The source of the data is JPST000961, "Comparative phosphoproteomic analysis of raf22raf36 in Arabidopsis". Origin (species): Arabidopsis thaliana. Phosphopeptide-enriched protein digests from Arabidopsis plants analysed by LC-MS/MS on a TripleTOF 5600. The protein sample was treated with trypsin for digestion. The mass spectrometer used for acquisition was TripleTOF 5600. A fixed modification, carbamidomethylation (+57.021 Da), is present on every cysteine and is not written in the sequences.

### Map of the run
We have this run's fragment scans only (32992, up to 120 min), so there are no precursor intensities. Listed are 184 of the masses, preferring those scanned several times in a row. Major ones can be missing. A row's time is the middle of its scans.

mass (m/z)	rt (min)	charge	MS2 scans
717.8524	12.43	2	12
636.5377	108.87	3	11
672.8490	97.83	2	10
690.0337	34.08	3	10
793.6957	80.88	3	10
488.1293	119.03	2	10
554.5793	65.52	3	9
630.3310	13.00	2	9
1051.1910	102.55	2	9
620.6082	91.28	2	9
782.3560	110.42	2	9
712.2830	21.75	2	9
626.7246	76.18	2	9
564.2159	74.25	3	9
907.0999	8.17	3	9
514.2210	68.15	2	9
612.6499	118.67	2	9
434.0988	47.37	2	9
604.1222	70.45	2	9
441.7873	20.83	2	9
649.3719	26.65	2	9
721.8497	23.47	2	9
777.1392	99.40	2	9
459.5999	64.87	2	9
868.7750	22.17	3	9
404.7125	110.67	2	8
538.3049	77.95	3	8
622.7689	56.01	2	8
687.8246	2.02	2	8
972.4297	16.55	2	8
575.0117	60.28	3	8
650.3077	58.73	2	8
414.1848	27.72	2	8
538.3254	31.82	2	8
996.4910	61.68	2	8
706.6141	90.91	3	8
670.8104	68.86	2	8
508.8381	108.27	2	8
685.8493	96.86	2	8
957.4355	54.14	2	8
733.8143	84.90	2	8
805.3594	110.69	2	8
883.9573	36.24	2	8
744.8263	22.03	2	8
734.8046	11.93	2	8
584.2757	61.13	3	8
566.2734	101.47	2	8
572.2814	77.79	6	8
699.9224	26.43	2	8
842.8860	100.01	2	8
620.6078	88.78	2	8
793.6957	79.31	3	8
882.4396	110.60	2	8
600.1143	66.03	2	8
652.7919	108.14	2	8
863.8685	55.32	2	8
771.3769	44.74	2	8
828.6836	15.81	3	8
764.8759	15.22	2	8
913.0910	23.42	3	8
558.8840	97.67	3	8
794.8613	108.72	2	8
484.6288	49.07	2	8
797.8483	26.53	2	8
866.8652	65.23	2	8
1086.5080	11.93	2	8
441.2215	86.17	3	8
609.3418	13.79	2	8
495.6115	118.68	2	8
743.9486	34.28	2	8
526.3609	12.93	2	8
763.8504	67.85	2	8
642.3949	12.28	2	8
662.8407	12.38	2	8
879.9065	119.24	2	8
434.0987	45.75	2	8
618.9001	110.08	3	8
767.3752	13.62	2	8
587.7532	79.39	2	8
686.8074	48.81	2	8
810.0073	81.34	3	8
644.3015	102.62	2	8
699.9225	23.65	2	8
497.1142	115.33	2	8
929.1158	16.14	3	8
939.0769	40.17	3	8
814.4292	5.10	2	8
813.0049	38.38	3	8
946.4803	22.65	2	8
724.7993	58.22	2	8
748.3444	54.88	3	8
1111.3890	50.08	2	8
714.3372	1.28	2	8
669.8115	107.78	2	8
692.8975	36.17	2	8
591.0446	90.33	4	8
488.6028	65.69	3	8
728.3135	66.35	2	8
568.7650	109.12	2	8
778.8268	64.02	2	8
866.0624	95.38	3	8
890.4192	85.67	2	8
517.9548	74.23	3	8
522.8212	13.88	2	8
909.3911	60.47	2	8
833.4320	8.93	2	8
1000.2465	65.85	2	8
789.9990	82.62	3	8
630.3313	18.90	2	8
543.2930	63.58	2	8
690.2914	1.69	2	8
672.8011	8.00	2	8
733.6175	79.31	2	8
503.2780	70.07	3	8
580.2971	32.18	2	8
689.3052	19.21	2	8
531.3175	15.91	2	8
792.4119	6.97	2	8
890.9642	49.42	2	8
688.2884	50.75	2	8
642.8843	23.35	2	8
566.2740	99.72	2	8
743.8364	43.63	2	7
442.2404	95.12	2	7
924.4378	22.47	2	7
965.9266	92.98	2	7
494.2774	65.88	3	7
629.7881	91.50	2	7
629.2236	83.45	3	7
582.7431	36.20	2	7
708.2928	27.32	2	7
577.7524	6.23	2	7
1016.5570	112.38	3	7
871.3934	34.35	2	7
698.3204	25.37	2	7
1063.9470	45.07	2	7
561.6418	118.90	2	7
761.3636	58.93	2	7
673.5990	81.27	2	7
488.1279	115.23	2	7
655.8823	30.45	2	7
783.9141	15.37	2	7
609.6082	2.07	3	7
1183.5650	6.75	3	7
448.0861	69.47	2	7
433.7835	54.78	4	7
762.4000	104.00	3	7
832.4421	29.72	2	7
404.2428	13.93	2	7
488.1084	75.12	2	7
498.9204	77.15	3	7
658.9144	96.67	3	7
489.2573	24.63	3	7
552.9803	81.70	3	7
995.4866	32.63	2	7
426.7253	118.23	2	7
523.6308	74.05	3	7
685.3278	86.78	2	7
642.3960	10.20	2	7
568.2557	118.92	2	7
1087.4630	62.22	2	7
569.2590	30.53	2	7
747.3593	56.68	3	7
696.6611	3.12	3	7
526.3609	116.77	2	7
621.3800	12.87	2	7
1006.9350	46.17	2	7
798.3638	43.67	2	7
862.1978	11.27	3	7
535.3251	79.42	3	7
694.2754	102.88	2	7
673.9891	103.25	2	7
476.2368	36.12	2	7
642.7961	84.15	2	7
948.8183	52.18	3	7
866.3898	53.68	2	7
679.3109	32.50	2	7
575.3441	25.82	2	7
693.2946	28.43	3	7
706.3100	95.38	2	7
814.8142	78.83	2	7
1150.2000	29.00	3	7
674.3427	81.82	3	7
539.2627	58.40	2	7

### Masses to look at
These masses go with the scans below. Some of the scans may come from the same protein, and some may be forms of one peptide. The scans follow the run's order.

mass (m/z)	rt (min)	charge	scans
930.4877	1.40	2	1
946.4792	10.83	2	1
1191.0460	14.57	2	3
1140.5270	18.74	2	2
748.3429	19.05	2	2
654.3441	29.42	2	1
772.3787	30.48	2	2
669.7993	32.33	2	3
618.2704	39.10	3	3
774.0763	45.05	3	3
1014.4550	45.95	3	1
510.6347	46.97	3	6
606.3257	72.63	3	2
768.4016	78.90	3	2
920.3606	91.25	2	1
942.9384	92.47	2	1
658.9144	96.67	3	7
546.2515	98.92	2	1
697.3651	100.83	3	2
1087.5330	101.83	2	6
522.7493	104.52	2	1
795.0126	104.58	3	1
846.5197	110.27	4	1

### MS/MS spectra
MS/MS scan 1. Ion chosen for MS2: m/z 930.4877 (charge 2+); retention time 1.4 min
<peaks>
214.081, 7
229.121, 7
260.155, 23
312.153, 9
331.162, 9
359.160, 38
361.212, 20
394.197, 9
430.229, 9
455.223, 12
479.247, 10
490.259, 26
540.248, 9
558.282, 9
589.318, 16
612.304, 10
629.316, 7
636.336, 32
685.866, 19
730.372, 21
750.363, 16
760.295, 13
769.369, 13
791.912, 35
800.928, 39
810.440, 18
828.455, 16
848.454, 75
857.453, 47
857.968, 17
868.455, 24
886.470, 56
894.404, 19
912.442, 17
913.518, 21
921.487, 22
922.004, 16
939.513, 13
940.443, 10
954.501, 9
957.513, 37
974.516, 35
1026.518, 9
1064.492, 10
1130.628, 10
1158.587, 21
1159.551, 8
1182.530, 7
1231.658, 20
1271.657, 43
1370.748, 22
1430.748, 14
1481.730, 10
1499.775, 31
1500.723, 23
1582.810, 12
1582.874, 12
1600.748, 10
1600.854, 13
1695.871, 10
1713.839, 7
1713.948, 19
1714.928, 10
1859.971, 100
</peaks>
Peptide call: QTTVQATGVASNLVETIQ - 99%
Source protein: hypothetical protein (AXX17_At5g14380, A0A384L8F9)
Assignments: b(3) 331.16 | y(3) 361.21 | b(4) 430.23 | y(4) 490.26 | b(5) 558.28 | y(5) 589.32 | b(6)-NH3 612.30 | b(6) 629.32 | b(7) 730.37 | b(8)-H2O 769.37 | b(9)-H2O 868.46 | b(9) 886.47 | precursor-H2O++ 921.49 | b(10) 957.51 | y(9) 974.52 | b(11)-H2O 1026.52 | b(12) 1158.59 | y(12) 1231.66 | b(13) 1271.66 | b(14) 1370.75 | y(14) 1430.75 | b(15)-H2O 1481.73 | b(15) 1499.78 | b(16)-H2O 1582.81 | b(17)-H2O 1695.87 | precursor 1859.97

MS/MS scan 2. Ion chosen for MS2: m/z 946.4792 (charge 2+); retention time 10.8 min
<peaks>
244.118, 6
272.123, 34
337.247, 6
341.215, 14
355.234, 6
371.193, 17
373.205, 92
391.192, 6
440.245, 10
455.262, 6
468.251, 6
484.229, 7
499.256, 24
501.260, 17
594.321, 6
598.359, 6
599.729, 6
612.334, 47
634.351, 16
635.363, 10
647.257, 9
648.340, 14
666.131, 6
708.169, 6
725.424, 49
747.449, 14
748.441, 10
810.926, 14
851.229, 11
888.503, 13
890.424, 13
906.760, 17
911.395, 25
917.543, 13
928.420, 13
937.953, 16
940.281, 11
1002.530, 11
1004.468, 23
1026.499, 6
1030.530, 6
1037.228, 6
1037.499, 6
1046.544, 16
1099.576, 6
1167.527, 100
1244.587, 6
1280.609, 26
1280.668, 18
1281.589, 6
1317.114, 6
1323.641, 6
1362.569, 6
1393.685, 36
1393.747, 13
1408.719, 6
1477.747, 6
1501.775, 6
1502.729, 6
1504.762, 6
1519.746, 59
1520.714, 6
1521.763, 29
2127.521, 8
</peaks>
Peptide call: not identified

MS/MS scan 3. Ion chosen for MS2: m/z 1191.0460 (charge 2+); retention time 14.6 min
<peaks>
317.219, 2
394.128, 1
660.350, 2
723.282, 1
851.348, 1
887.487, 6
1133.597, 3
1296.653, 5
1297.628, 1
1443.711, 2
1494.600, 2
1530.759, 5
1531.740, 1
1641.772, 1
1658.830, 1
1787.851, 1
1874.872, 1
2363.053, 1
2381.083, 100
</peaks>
Peptide call: YDDLSEQSFYM(+15.99)VGGIDEVVAK - 99%
Source protein: ATP synthase subunit beta-1, mitochondrial (At5g08670, P83483) (or a close relative)
Assignments: y(3) 317.22 | b(3) 394.13 | y(6) 660.35 | b(6) 723.28 | b(7) 851.35 | y(9) 887.49 | y(11) 1133.60 | y(12) 1296.65 | y(13) 1443.71 | b(12) 1494.60 | y(14) 1530.76 | y(15)-NH3 1641.77 | y(15) 1658.83 | y(16) 1787.85 | y(17) 1874.87 | precursor 2381.08

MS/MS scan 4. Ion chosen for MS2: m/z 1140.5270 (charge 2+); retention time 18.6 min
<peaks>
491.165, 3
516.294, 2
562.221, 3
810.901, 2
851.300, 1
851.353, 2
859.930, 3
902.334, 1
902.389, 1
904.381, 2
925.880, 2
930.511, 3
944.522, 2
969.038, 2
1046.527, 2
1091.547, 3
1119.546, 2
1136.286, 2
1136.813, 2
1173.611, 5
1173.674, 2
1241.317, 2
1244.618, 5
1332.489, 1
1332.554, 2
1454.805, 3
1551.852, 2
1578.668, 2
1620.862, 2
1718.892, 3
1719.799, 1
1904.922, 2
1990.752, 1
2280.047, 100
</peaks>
Peptide call: M(+15.99)EVDAPS(+79.97)PIAGSVDLADNIAAK - 60%; alternatively something unlisted - 40%
Source protein: Uncharacterized protein T15M6.22 (T15M6.22, Q9C6G1), if the peptide is right
Assignments: b(5) 562.22 | y(17)++ 859.93 | y(9) 930.51 | precursor-H3PO4++ 1091.55 | y(12) 1173.61 | b(13)-H2O 1332.55 | y(15) 1454.81 | b(15) 1578.67 | y(17)-H3PO4 1620.86 | y(19) 1904.92

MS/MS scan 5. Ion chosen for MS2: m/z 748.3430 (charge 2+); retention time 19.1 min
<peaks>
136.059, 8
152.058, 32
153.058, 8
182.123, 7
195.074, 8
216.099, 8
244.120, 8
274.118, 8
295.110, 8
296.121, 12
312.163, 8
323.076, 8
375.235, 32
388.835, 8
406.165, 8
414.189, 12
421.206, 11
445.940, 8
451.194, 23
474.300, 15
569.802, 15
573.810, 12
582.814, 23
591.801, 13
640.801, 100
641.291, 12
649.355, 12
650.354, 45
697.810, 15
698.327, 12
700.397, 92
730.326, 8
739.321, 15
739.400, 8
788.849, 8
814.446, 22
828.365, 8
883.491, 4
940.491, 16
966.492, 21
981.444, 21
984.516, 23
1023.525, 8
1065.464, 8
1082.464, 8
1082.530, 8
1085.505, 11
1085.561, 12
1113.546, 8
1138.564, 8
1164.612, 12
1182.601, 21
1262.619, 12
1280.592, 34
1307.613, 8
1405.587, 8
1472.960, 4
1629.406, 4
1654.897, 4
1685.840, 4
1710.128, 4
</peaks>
Peptide call: TNPTTS(+79.97)NPEVSIR - 95%
Source protein: ATP synthase subunit beta, chloroplastic (atpB, P19366)
Assignments: b(2) 216.10 | b(3)-NH3 296.12 | y(3) 375.24 | y(4) 474.30 | y(11)-H3PO4++ 591.80 | y(11)++ 640.80 | y(12)++ 697.81 | y(6) 700.40 | y(7) 814.45 | y(8) 981.44 | y(9)-H3PO4 984.52 | y(9)-NH3 1065.46 | y(10)-H3PO4 1085.56 | y(11)-H3PO4 1182.60 | y(11) 1280.59

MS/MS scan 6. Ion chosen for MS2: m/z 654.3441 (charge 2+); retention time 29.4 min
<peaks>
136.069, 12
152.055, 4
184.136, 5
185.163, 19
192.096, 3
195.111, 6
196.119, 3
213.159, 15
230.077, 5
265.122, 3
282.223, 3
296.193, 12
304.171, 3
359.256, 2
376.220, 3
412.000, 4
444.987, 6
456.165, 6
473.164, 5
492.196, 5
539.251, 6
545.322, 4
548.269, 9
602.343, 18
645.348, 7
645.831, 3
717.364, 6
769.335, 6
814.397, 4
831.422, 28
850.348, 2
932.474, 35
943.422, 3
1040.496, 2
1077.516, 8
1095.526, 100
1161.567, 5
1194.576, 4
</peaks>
Peptide call: LVYTNDGGEIVK - 99%
Source protein: Ferredoxin--NADP reductase, leaf isozyme 1, chloroplastic (LFNR1, Q9FKW6)
Assignments: a(2) 185.16 | b(2) 213.16 | internal-ND 230.08 | y(3) 359.26 | b(3) 376.22 | y(10)-H2O++ 539.25 | y(5) 545.32 | y(10)++ 548.27 | y(6) 602.34 | precursor-H2O++ 645.35 | precursor-NH3++ 645.83 | y(7) 717.36 | y(8)-NH3 814.40 | y(8) 831.42 | y(9) 932.47 | y(10)-H2O 1077.52 | y(10) 1095.53 | b(11) 1161.57 | y(11) 1194.58

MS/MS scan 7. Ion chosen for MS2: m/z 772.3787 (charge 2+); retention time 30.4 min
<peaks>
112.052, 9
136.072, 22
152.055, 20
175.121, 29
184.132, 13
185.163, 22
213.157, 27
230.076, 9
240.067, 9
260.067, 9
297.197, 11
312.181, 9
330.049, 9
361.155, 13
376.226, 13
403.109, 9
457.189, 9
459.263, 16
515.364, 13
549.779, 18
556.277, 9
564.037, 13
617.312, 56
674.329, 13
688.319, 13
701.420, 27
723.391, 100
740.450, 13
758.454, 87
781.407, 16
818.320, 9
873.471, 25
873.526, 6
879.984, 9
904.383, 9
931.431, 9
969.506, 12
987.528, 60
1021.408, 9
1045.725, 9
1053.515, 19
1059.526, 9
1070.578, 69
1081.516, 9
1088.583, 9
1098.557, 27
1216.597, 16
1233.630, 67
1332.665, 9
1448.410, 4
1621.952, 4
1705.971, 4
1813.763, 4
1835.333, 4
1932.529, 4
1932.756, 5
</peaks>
Peptide call: LVYT(+79.97)NDGGEIVKGV - 90%
Source protein: Ferredoxin--NADP reductase, leaf isozyme 1, chloroplastic (LFNR1, Q9FKW6)
Assignments: a(2) 185.16 | b(2) 213.16 | b(3) 376.23 | b(4)-H3PO4 459.26 | y(5) 515.36 | y(12)-H3PO4++ 617.31 | b(6)-H3PO4 688.32 | y(7) 701.42 | precursor-H3PO4++ 723.39 | y(8)-H2O 740.45 | y(8) 758.45 | y(9) 873.47 | b(9)-H3PO4 931.43 | y(10)-H2O 969.51 | y(10) 987.53 | y(12)-H3PO4 1233.63 | y(13)-H3PO4 1332.67

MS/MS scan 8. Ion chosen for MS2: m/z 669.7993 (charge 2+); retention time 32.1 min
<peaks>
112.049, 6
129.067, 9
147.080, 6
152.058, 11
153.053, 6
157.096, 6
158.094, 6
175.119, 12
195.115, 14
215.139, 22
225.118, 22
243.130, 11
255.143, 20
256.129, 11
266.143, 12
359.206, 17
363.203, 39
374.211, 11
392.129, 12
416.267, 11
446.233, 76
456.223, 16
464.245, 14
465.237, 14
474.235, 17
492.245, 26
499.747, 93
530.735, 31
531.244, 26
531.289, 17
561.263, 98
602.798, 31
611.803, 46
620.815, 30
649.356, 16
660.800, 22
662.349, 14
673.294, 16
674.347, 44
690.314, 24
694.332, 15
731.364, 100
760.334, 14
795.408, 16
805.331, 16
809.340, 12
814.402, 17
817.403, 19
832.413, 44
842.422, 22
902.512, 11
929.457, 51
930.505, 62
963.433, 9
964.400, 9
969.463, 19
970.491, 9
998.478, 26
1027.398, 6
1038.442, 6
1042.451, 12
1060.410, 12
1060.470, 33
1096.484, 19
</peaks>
Peptide call: ELS(+79.97)PTGLDSSPR - 99%
Source protein: Zinc finger CCCH domain-containing protein 46 (At3g51950, Q9SV09)
Assignments: y(1)-NH3 158.09 | y(1) 175.12 | a(2) 215.14 | b(2) 243.13 | y(2)-NH3 255.14 | internal-PTG 256.13 | y(3) 359.21 | b(3)-H2O 392.13 | y(4) 446.23 | y(9)++ 465.24 | y(10)-H3PO4++ 499.75 | y(5) 561.26 | precursor-H3PO4++ 620.82 | precursor-H2O++ 660.80 | y(6) 674.35 | y(7) 731.36 | b(7)-H2O 760.33 | y(8)-H2O 814.40 | y(8) 832.41 | y(9) 929.46 | b(10)-H3PO4 969.46 | y(10)-H3PO4 998.48 | y(10) 1096.48

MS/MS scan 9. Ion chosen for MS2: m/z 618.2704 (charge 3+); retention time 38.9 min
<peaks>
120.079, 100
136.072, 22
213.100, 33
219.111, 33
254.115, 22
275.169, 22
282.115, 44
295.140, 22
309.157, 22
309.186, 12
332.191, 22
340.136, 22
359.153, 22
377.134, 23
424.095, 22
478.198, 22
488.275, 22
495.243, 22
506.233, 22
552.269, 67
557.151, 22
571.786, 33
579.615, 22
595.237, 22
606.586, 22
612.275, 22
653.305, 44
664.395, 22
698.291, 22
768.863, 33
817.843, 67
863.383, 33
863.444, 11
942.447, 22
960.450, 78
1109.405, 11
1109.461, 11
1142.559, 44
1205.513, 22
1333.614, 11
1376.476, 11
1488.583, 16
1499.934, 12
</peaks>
Peptide call: FASGSYLS(+79.97)PSSHGYGQK - 90%
Source protein: Protein SHORT ROOT IN SALT MEDIUM 1 (RSA1, F4IS91)
Assignments: immonium F 120.08 | immonium Y 136.07 | b(2) 219.11 | y(2) 275.17 | y(3) 332.19 | y(5) 552.27 | y(11)-H3PO4++ 571.79 | y(12)-H3PO4++ 653.31 | y(15)-H3PO4++ 768.86 | y(15)++ 817.84 | y(8) 863.38 | y(9)-H2O 942.45 | y(9) 960.45 | y(11)-H3PO4 1142.56

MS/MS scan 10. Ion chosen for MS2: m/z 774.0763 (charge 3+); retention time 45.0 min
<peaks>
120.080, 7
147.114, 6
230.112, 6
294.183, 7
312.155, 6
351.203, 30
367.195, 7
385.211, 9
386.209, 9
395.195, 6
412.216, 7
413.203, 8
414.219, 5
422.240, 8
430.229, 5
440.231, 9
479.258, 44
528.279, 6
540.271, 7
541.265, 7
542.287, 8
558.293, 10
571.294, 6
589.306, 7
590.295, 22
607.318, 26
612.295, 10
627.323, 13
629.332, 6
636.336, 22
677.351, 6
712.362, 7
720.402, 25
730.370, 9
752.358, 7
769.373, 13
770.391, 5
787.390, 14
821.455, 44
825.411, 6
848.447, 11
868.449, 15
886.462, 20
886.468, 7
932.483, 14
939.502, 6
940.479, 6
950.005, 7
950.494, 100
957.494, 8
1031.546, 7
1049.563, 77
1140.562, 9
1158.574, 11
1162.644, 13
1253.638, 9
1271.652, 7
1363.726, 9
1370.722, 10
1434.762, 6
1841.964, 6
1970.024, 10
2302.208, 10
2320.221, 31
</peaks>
Relative to scan 1, the neutral mass is about 460.25 Da heavier. Shared peaks include that scan's b(4), b(5), b(7), b(9), b(10), b(12), b(13) and b(14). Moved by the same mass: that scan's y(3) to 821.46 (y(8) here), y(4) to 950.49 (y(9) here), y(5) to 1049.56 (y(10) here), y(9) to 1434.76 (y(14) here).
Peptide call: QTTVQATGVASNLVETIQGAGFK - 99%
Source protein: hypothetical protein (AXX17_At5g14380, A0A384L8F9)
Assignments: immonium F 120.08 | y(1) 147.11 | b(2) 230.11 | y(2) 294.18 | y(3) 351.20 | b(4)-H2O 412.22 | b(4)-NH3 413.20 | y(4) 422.24 | b(4) 430.23 | y(5) 479.26 | b(5)-H2O 540.27 | b(5)-NH3 541.27 | b(5) 558.29 | y(6)-NH3 590.30 | y(6) 607.32 | b(6)-NH3 612.30 | b(6) 629.33 | b(7)-H2O 712.36 | y(7) 720.40 | b(7) 730.37 | b(8)-H2O 769.37 | b(8) 787.39 | y(8) 821.46 | b(9)-H2O 868.45 | b(9) 886.46 | y(9)-H2O 932.48 | b(10)-H2O 939.50 | b(10)-NH3 940.48 | y(9) 950.49 | b(10) 957.49 | y(10)-H2O 1031.55 | y(10) 1049.56 | b(12)-H2O 1140.56 | b(12) 1158.57 | y(11) 1162.64 | b(13)-H2O 1253.64 | b(13) 1271.65 | y(13) 1363.73 | b(14) 1370.72 | y(14) 1434.76 | b(18) 1841.96 | b(20) 1970.02 | precursor 2320.22

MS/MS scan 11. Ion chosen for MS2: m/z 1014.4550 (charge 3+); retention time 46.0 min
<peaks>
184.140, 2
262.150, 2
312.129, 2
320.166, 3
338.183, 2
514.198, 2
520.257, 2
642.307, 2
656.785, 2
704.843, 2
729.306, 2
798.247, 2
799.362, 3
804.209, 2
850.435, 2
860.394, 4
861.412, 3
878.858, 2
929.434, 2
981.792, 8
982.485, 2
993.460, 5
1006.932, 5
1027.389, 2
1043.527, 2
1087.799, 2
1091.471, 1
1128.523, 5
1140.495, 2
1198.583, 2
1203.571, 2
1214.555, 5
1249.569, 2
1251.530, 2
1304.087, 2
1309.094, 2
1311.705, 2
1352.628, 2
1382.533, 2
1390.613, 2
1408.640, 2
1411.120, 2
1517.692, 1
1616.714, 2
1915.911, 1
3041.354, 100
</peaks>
Peptide call: ISHSTGSETLDQNM(+15.99)VLGEVS(+79.97)PKDEESR - 90%
Source protein: Uncharacterized protein T2E22.5 (T2E22.5, Q9C7B4)
Assignments: y(2) 262.15 | internal-SHS 312.13 | b(3)-H2O 320.17 | b(3) 338.18 | y(11)++ 656.79 | b(8) 799.36 | y(7) 860.39 | y(8)-H3PO4 929.43 | precursor-H3PO4+++ 981.79 | y(8) 1027.39 | b(20)++ 1091.47 | b(11) 1128.52 | y(11)-H3PO4 1214.56 | y(23)++ 1309.09 | b(13)-H2O 1352.63 | b(25)++ 1390.61 | b(15) 1616.71 | precursor 3041.35

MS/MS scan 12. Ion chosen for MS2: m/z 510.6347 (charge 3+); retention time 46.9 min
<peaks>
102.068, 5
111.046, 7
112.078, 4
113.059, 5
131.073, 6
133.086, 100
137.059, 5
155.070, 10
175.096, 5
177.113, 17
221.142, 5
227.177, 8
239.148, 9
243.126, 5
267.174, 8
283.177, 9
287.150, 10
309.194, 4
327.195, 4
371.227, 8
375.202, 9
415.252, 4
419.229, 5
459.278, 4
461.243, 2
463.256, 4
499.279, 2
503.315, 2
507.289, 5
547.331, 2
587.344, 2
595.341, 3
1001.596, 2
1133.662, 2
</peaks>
Peptide call: unidentified

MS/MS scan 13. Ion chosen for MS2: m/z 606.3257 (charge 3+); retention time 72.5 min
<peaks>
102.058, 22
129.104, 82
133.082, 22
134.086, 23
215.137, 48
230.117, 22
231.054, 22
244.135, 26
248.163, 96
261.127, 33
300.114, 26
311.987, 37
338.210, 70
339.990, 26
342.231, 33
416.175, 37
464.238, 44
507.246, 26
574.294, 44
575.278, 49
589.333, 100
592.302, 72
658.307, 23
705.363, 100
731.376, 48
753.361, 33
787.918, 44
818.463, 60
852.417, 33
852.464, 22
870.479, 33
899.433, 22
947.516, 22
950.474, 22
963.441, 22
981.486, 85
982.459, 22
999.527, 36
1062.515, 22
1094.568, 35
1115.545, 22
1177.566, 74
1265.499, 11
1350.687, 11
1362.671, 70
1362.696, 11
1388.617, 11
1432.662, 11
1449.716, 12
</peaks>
Peptide call: ELLVGKDDELLQTDTK - 99%
Source protein: Uncharacterized protein At5g02240 (At5g02240, Q94EG6)
Assignments: y(1)-H2O 129.10 | a(2) 215.14 | internal-QT 230.12 | y(2) 248.16 | b(3)-H2O 338.21 | y(4) 464.24 | y(5)-H2O 574.29 | y(5)-NH3 575.28 | y(5) 592.30 | y(13)++ 731.38 | y(14)++ 787.92 | y(7) 818.46 | y(8) 947.52 | b(9)-H2O 981.49 | b(9)-NH3 982.46 | y(9) 1062.52 | b(10)-H2O 1094.57 | y(10) 1177.57 | y(12) 1362.67

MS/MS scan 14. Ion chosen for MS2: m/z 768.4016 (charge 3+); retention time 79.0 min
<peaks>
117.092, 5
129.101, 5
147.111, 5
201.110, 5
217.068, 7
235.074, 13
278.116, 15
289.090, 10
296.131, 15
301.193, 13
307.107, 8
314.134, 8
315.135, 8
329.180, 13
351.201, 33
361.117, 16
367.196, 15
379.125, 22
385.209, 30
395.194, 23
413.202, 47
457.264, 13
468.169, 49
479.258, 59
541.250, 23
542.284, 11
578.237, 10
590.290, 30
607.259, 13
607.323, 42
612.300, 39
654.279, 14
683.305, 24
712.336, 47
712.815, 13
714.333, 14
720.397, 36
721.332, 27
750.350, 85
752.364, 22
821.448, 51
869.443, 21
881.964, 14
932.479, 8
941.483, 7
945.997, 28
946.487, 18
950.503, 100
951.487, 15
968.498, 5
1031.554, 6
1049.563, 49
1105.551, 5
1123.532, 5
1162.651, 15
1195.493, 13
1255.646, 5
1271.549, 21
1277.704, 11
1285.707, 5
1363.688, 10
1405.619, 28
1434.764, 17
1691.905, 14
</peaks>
Relative to scan 10, the neutral mass is about 17.02 Da lighter. The peaks in common include scan 10's y(5), y(6), y(7), y(8), y(9), y(10), y(11) and y(14). Shifted by that mass: that scan's b(4) to 413.20, b(6) to 612.30, b(9) to 869.44.
Peptide call: (-17.03)-QTTVQATGVASNLVETIQGAGFK - 99%
Source protein: hypothetical protein (AXX17_At5g14380, A0A384L8F9)
Assignments: y(1)-H2O 129.10 | y(1) 147.11 | b(3) 314.13 | internal-TVQ 329.18 | y(3) 351.20 | a(4) 385.21 | b(4)-H2O 395.19 | b(4) 413.20 | y(5) 479.26 | y(6)-NH3 590.29 | y(6) 607.32 | b(6) 612.30 | y(7) 720.40 | b(8)-H2O 752.36 | y(8) 821.45 | b(9) 869.44 | y(18)++ 881.96 | y(9)-H2O 932.48 | y(19)++ 946.00 | y(9) 950.50 | y(10)-H2O 1031.55 | y(10) 1049.56 | b(12)-H2O 1123.53 | y(11) 1162.65 | y(14) 1434.76 | y(17) 1691.91

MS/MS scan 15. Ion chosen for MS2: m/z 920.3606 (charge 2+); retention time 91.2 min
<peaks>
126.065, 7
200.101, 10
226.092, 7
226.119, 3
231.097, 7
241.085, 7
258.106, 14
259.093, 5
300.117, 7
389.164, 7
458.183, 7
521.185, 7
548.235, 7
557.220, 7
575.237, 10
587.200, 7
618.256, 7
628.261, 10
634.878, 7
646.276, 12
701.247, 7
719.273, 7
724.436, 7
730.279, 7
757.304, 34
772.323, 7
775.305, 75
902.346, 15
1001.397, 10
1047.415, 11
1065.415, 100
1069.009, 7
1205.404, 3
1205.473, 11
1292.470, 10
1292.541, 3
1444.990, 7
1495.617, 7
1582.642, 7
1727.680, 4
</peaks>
Peptide call: GEASTEAEPM(+15.99)DASSNAQE - 90%
Source protein: ERBB-3 BINDING PROTEIN 1 (EBP1, Q96327)
Assignments: internal-TE 231.10 | b(3) 258.11 | y(2)-NH3 259.09 | y(5) 548.24 | b(6)-H2O 557.22 | b(6) 575.24 | b(7)-H2O 628.26 | b(7) 646.28 | b(8)-H2O 757.30 | b(8) 775.31 | b(10)-H2O 1001.40 | y(10)-H2O 1047.42 | y(10) 1065.42 | b(12) 1205.47 | b(13) 1292.47 | y(14) 1495.62 | y(15) 1582.64

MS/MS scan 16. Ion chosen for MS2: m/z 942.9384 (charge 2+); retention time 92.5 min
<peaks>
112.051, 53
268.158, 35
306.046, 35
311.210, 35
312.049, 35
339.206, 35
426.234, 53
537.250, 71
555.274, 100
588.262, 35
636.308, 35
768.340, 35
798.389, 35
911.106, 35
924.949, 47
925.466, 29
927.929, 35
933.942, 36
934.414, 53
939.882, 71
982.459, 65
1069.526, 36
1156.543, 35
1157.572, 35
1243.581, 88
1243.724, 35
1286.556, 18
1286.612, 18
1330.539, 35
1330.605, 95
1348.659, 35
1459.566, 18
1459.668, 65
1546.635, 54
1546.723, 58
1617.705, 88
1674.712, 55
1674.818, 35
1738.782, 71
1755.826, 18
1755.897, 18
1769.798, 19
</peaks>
Peptide call: PIGASESSSSGTSTVSSTDK - 99%
Source protein: Iron-sulfur cluster assembly SufBD family protein ABCI8, chloroplastic (ABCI8, Q9ZS97)
Assignments: a(4) 311.21 | b(4) 339.21 | b(5) 426.23 | y(5) 537.25 | b(6) 555.27 | y(6) 636.31 | precursor-H2O++ 933.94 | precursor-NH3++ 934.41 | y(10) 982.46 | y(12) 1156.54 | y(13) 1243.58 | y(14) 1330.61 | y(15) 1459.67 | y(17) 1617.71 | y(18) 1674.71 | b(19) 1738.78 | y(19)-H2O 1769.80

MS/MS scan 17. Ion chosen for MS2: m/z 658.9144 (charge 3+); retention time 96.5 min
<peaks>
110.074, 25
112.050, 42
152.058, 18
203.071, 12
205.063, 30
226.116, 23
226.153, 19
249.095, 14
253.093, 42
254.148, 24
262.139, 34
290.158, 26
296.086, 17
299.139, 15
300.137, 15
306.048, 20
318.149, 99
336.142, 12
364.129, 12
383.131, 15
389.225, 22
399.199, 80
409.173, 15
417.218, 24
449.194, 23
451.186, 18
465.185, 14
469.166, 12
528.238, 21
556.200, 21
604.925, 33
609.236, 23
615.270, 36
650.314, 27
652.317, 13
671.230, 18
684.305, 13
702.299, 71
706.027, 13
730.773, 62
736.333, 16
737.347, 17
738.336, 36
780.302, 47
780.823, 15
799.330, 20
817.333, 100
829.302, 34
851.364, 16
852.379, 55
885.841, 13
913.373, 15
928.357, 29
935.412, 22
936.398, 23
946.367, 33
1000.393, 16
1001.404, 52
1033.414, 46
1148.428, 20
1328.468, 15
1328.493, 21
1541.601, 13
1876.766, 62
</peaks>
Peptide call: M(+15.99)GLVNES(+79.97)DSEDSSEHDK - 99%
Source protein: hypothetical protein (AT9943_LOCUS15222, A0A7G2EZJ7)
Assignments: b(2) 205.06 | internal-HD 253.09 | b(3)-CH4SO 254.15 | y(2) 262.14 | a(3) 290.16 | y(5)-H2O++ 299.14 | b(3)-H2O 300.14 | b(3) 318.15 | a(4) 389.23 | y(3) 399.20 | y(7)++ 409.17 | b(4) 417.22 | y(8)-NH3++ 465.19 | internal-SEHD 469.17 | y(4) 528.24 | y(11)-H3PO4++ 609.24 | y(5) 615.27 | y(6)-H2O 684.31 | y(6) 702.30 | y(13)-H3PO4++ 730.77 | y(14)-H3PO4++ 780.30 | y(7)-H2O 799.33 | y(7) 817.33 | y(14)++ 829.30 | y(15)++ 885.84 | y(8)-H2O 928.36 | y(8) 946.37 | y(9) 1033.41 | y(10) 1148.43

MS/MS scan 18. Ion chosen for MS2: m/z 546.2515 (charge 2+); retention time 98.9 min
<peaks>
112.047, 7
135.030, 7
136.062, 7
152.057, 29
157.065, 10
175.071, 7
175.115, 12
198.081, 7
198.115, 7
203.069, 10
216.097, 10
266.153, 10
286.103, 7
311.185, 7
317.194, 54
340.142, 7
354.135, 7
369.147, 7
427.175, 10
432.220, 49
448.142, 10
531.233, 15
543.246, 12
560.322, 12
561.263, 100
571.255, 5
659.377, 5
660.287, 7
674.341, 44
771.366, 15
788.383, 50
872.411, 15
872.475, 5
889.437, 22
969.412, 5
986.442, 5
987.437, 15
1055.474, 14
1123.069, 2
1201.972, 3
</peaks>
Peptide call: DSTNLEDAAR - 99%
Source protein: CBS domain-containing protein CBSX2, chloroplastic (CBSX2, Q9C5D0)
Assignments: a(2) 175.07 | b(2) 203.07 | internal-TN 216.10 | b(3)-H2O 286.10 | y(3) 317.19 | y(4) 432.22 | b(5) 531.23 | y(5)-H2O 543.25 | y(5) 561.26 | b(6) 660.29 | y(6) 674.34 | y(7)-NH3 771.37 | y(7) 788.38 | y(8)-NH3 872.41 | y(8) 889.44

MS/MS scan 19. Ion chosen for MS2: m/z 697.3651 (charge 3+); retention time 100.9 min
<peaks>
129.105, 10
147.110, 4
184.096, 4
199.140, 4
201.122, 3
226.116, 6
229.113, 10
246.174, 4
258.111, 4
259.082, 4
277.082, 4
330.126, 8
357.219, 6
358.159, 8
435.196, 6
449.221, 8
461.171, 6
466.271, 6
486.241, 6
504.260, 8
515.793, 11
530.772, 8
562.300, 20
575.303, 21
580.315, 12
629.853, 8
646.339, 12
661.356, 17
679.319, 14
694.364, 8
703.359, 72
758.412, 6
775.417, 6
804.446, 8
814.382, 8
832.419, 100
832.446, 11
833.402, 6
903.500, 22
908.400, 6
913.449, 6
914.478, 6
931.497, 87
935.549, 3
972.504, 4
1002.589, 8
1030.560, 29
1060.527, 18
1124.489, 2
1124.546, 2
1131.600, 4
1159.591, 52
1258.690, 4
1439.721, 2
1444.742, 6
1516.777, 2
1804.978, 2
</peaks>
Peptide call: RYEIVNGVVEVEGAAEEVK - 99%
Source protein: Nucleosome assembly protein 1;2 (NAP1;2, Q9ZUP3)
Assignments: y(1) 147.11 | internal-AEE 330.13 | y(3)-H2O 357.22 | internal-EVE 358.16 | b(3) 449.22 | y(4) 504.26 | b(9)++ 515.79 | b(4) 562.30 | y(5) 575.30 | b(10)++ 580.32 | b(11)++ 629.85 | y(6) 646.34 | b(5) 661.36 | b(12)++ 694.36 | y(7) 703.36 | b(6) 775.42 | y(8)-H2O 814.38 | b(7) 832.42 | a(8) 903.50 | y(9)-H2O 913.45 | b(8)-NH3 914.48 | b(8) 931.50 | b(18)++ 972.50 | b(9) 1030.56 | y(10) 1060.53 | b(10) 1159.59 | b(11) 1258.69 | b(13) 1444.74

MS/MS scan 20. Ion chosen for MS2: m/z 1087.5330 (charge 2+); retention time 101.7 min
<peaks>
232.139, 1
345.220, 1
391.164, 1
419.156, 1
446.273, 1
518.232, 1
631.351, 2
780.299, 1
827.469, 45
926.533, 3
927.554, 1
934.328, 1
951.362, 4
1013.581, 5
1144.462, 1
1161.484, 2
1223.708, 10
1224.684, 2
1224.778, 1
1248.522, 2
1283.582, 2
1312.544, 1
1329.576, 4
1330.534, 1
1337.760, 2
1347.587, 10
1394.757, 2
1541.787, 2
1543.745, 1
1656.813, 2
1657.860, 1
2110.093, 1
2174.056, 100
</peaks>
Peptide call: GM(+15.99)DVVDM(+15.99)GNPLSVPVGGATLGR - 99%
Source protein: ATP synthase subunit beta, chloroplastic (atpB, P19366)
Assignments: y(2) 232.14 | y(3) 345.22 | a(4) 391.16 | b(4) 419.16 | y(4) 446.27 | b(5) 518.23 | y(7) 631.35 | b(7) 780.30 | y(9) 827.47 | y(10) 926.53 | b(9)-NH3 934.33 | b(9) 951.36 | y(11) 1013.58 | b(11)-NH3 1144.46 | b(11) 1161.48 | y(13) 1223.71 | b(12) 1248.52 | b(13)-CH4SO 1283.58 | b(13)-H2O 1329.58 | y(14) 1337.76 | b(13) 1347.59 | y(15) 1394.76 | y(16) 1541.79 | y(17) 1656.81 | precursor 2174.06

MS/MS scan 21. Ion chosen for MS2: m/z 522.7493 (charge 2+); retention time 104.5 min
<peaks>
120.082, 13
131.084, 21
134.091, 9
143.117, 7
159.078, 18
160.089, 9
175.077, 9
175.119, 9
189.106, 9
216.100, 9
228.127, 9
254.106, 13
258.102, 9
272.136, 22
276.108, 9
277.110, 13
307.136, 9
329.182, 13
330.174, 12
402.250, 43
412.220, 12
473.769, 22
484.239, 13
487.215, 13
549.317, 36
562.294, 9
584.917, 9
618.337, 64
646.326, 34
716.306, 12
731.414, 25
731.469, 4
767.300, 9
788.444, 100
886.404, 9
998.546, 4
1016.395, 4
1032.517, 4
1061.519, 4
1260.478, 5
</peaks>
Peptide call: SAGLS(+79.97)FLNR - 98%
Source protein: Myosin-17 (XI-K, F4K5J1)
Assignments: immonium F 120.08 | b(2) 159.08 | y(1) 175.12 | b(3) 216.10 | y(2)-NH3 272.14 | b(4) 329.18 | y(3) 402.25 | y(4) 549.32 | y(5)-H3PO4 618.34 | y(5) 716.31 | y(6)-H3PO4 731.41 | y(7)-H3PO4 788.44 | y(7) 886.40

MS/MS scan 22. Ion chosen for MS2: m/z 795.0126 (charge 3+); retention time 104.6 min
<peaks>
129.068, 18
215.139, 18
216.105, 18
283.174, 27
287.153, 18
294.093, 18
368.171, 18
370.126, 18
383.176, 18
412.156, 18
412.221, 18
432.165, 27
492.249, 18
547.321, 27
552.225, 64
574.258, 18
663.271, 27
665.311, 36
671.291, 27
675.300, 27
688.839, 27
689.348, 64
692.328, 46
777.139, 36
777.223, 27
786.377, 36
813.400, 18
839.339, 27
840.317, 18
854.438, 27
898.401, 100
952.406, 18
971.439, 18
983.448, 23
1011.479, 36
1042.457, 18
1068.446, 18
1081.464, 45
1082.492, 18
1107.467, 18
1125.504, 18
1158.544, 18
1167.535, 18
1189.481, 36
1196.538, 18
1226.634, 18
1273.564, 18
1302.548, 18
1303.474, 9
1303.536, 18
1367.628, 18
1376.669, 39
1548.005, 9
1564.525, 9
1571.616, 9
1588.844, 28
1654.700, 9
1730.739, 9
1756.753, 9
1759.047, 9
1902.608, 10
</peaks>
Peptide call: KTES(+79.97)ANQLELM(+15.99)DDFLEM(+15.99)EK - 55%; alternatively KT(+79.97)ESANQLELM(+15.99)DDFLEM(+15.99)EK - 35%
Same sequence; the site is what is uncertain.
Source protein: Filament-like plant protein 4 (FPP4, Q0WSY2)
Assignments under the best match: b(9)-H3PO4++ 492.25 | y(4) 552.23 | y(5) 665.31 | b(11)++ 671.29 | b(7) 839.34 | b(8)-H3PO4 854.44 | b(8) 952.41 | y(8) 1042.46 | y(17)-H2O++ 1068.45 | b(9) 1081.46 | y(9) 1189.48 | y(10) 1302.55 | b(13) 1571.62 | b(14)-CH4SO 1654.70

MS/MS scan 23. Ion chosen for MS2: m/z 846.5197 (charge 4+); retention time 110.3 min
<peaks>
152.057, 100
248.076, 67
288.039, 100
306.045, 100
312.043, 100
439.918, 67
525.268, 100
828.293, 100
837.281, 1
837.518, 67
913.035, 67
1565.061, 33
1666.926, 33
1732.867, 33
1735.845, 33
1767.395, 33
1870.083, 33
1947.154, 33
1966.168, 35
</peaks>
Peptide call: no reliable match

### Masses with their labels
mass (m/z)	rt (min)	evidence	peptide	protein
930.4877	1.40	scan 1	QTTVQATGVASNLVETIQ	hypothetical protein (A0A384L8F9)
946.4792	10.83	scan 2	not assigned	-
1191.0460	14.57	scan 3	YDDLSEQSFYM(+15.99)VGGIDEVVAK	At5g08670 (or a close relative)
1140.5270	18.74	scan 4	M(+15.99)EVDAPS(+79.97)PIAGSVDLADNIAAK (uncertain)	T15M6.22, if the peptide is right
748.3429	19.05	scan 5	TNPTTS(+79.97)NPEVSIR	atpB
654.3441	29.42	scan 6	LVYTNDGGEIVK	LFNR1
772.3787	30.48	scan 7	LVYT(+79.97)NDGGEIVKGV	LFNR1
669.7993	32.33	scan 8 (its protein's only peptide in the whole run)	ELS(+79.97)PTGLDSSPR	At3g51950 (rests on one peptide)
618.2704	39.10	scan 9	FASGSYLS(+79.97)PSSHGYGQK	RSA1
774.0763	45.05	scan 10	QTTVQATGVASNLVETIQGAGFK	hypothetical protein (A0A384L8F9)
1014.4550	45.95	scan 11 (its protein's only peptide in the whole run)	ISHSTGSETLDQNM(+15.99)VLGEVS(+79.97)PKDEESR	T2E22.5 (rests on one peptide)
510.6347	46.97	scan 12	not assigned	-
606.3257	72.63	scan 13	ELLVGKDDELLQTDTK	At5g02240
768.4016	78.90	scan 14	(-17.03)-QTTVQATGVASNLVETIQGAGFK	hypothetical protein (A0A384L8F9)
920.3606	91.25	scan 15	GEASTEAEPM(+15.99)DASSNAQE	EBP1
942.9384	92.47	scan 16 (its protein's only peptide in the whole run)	PIGASESSSSGTSTVSSTDK	ABCI8 (rests on one peptide)
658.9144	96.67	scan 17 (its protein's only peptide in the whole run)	M(+15.99)GLVNES(+79.97)DSEDSSEHDK	hypothetical protein (A0A7G2EZJ7) (rests on one peptide)
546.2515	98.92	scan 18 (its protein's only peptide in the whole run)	DSTNLEDAAR	CBSX2 (rests on one peptide)
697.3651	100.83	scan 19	RYEIVNGVVEVEGAAEEVK	NAP1;2
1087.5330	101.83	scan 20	GM(+15.99)DVVDM(+15.99)GNPLSVPVGGATLGR	atpB
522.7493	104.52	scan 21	SAGLS(+79.97)FLNR	XI-K
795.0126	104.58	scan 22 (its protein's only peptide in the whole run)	KTES(+79.97)ANQLELM(+15.99)DDFLEM(+15.99)EK (site uncertain)	FPP4 (rests on one peptide)
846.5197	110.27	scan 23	not assigned	-

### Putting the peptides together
- Scans 1, 10 and 14: 2 peptides of hypothetical protein (AXX17_At5g14380, A0A384L8F9). These scans cover residues 140-162 of its 178 residues.
- Scans 5 and 20: 2 peptides of ATP synthase subunit beta, chloroplastic (atpB, P19366). These scans cover residues 3-15 and 88-109 of its 498 residues.
- Scans 6 and 7: 2 peptides of Ferredoxin--NADP reductase, leaf isozyme 1, chloroplastic (LFNR1, Q9FKW6). These scans cover residues 164-177 of its 360 residues.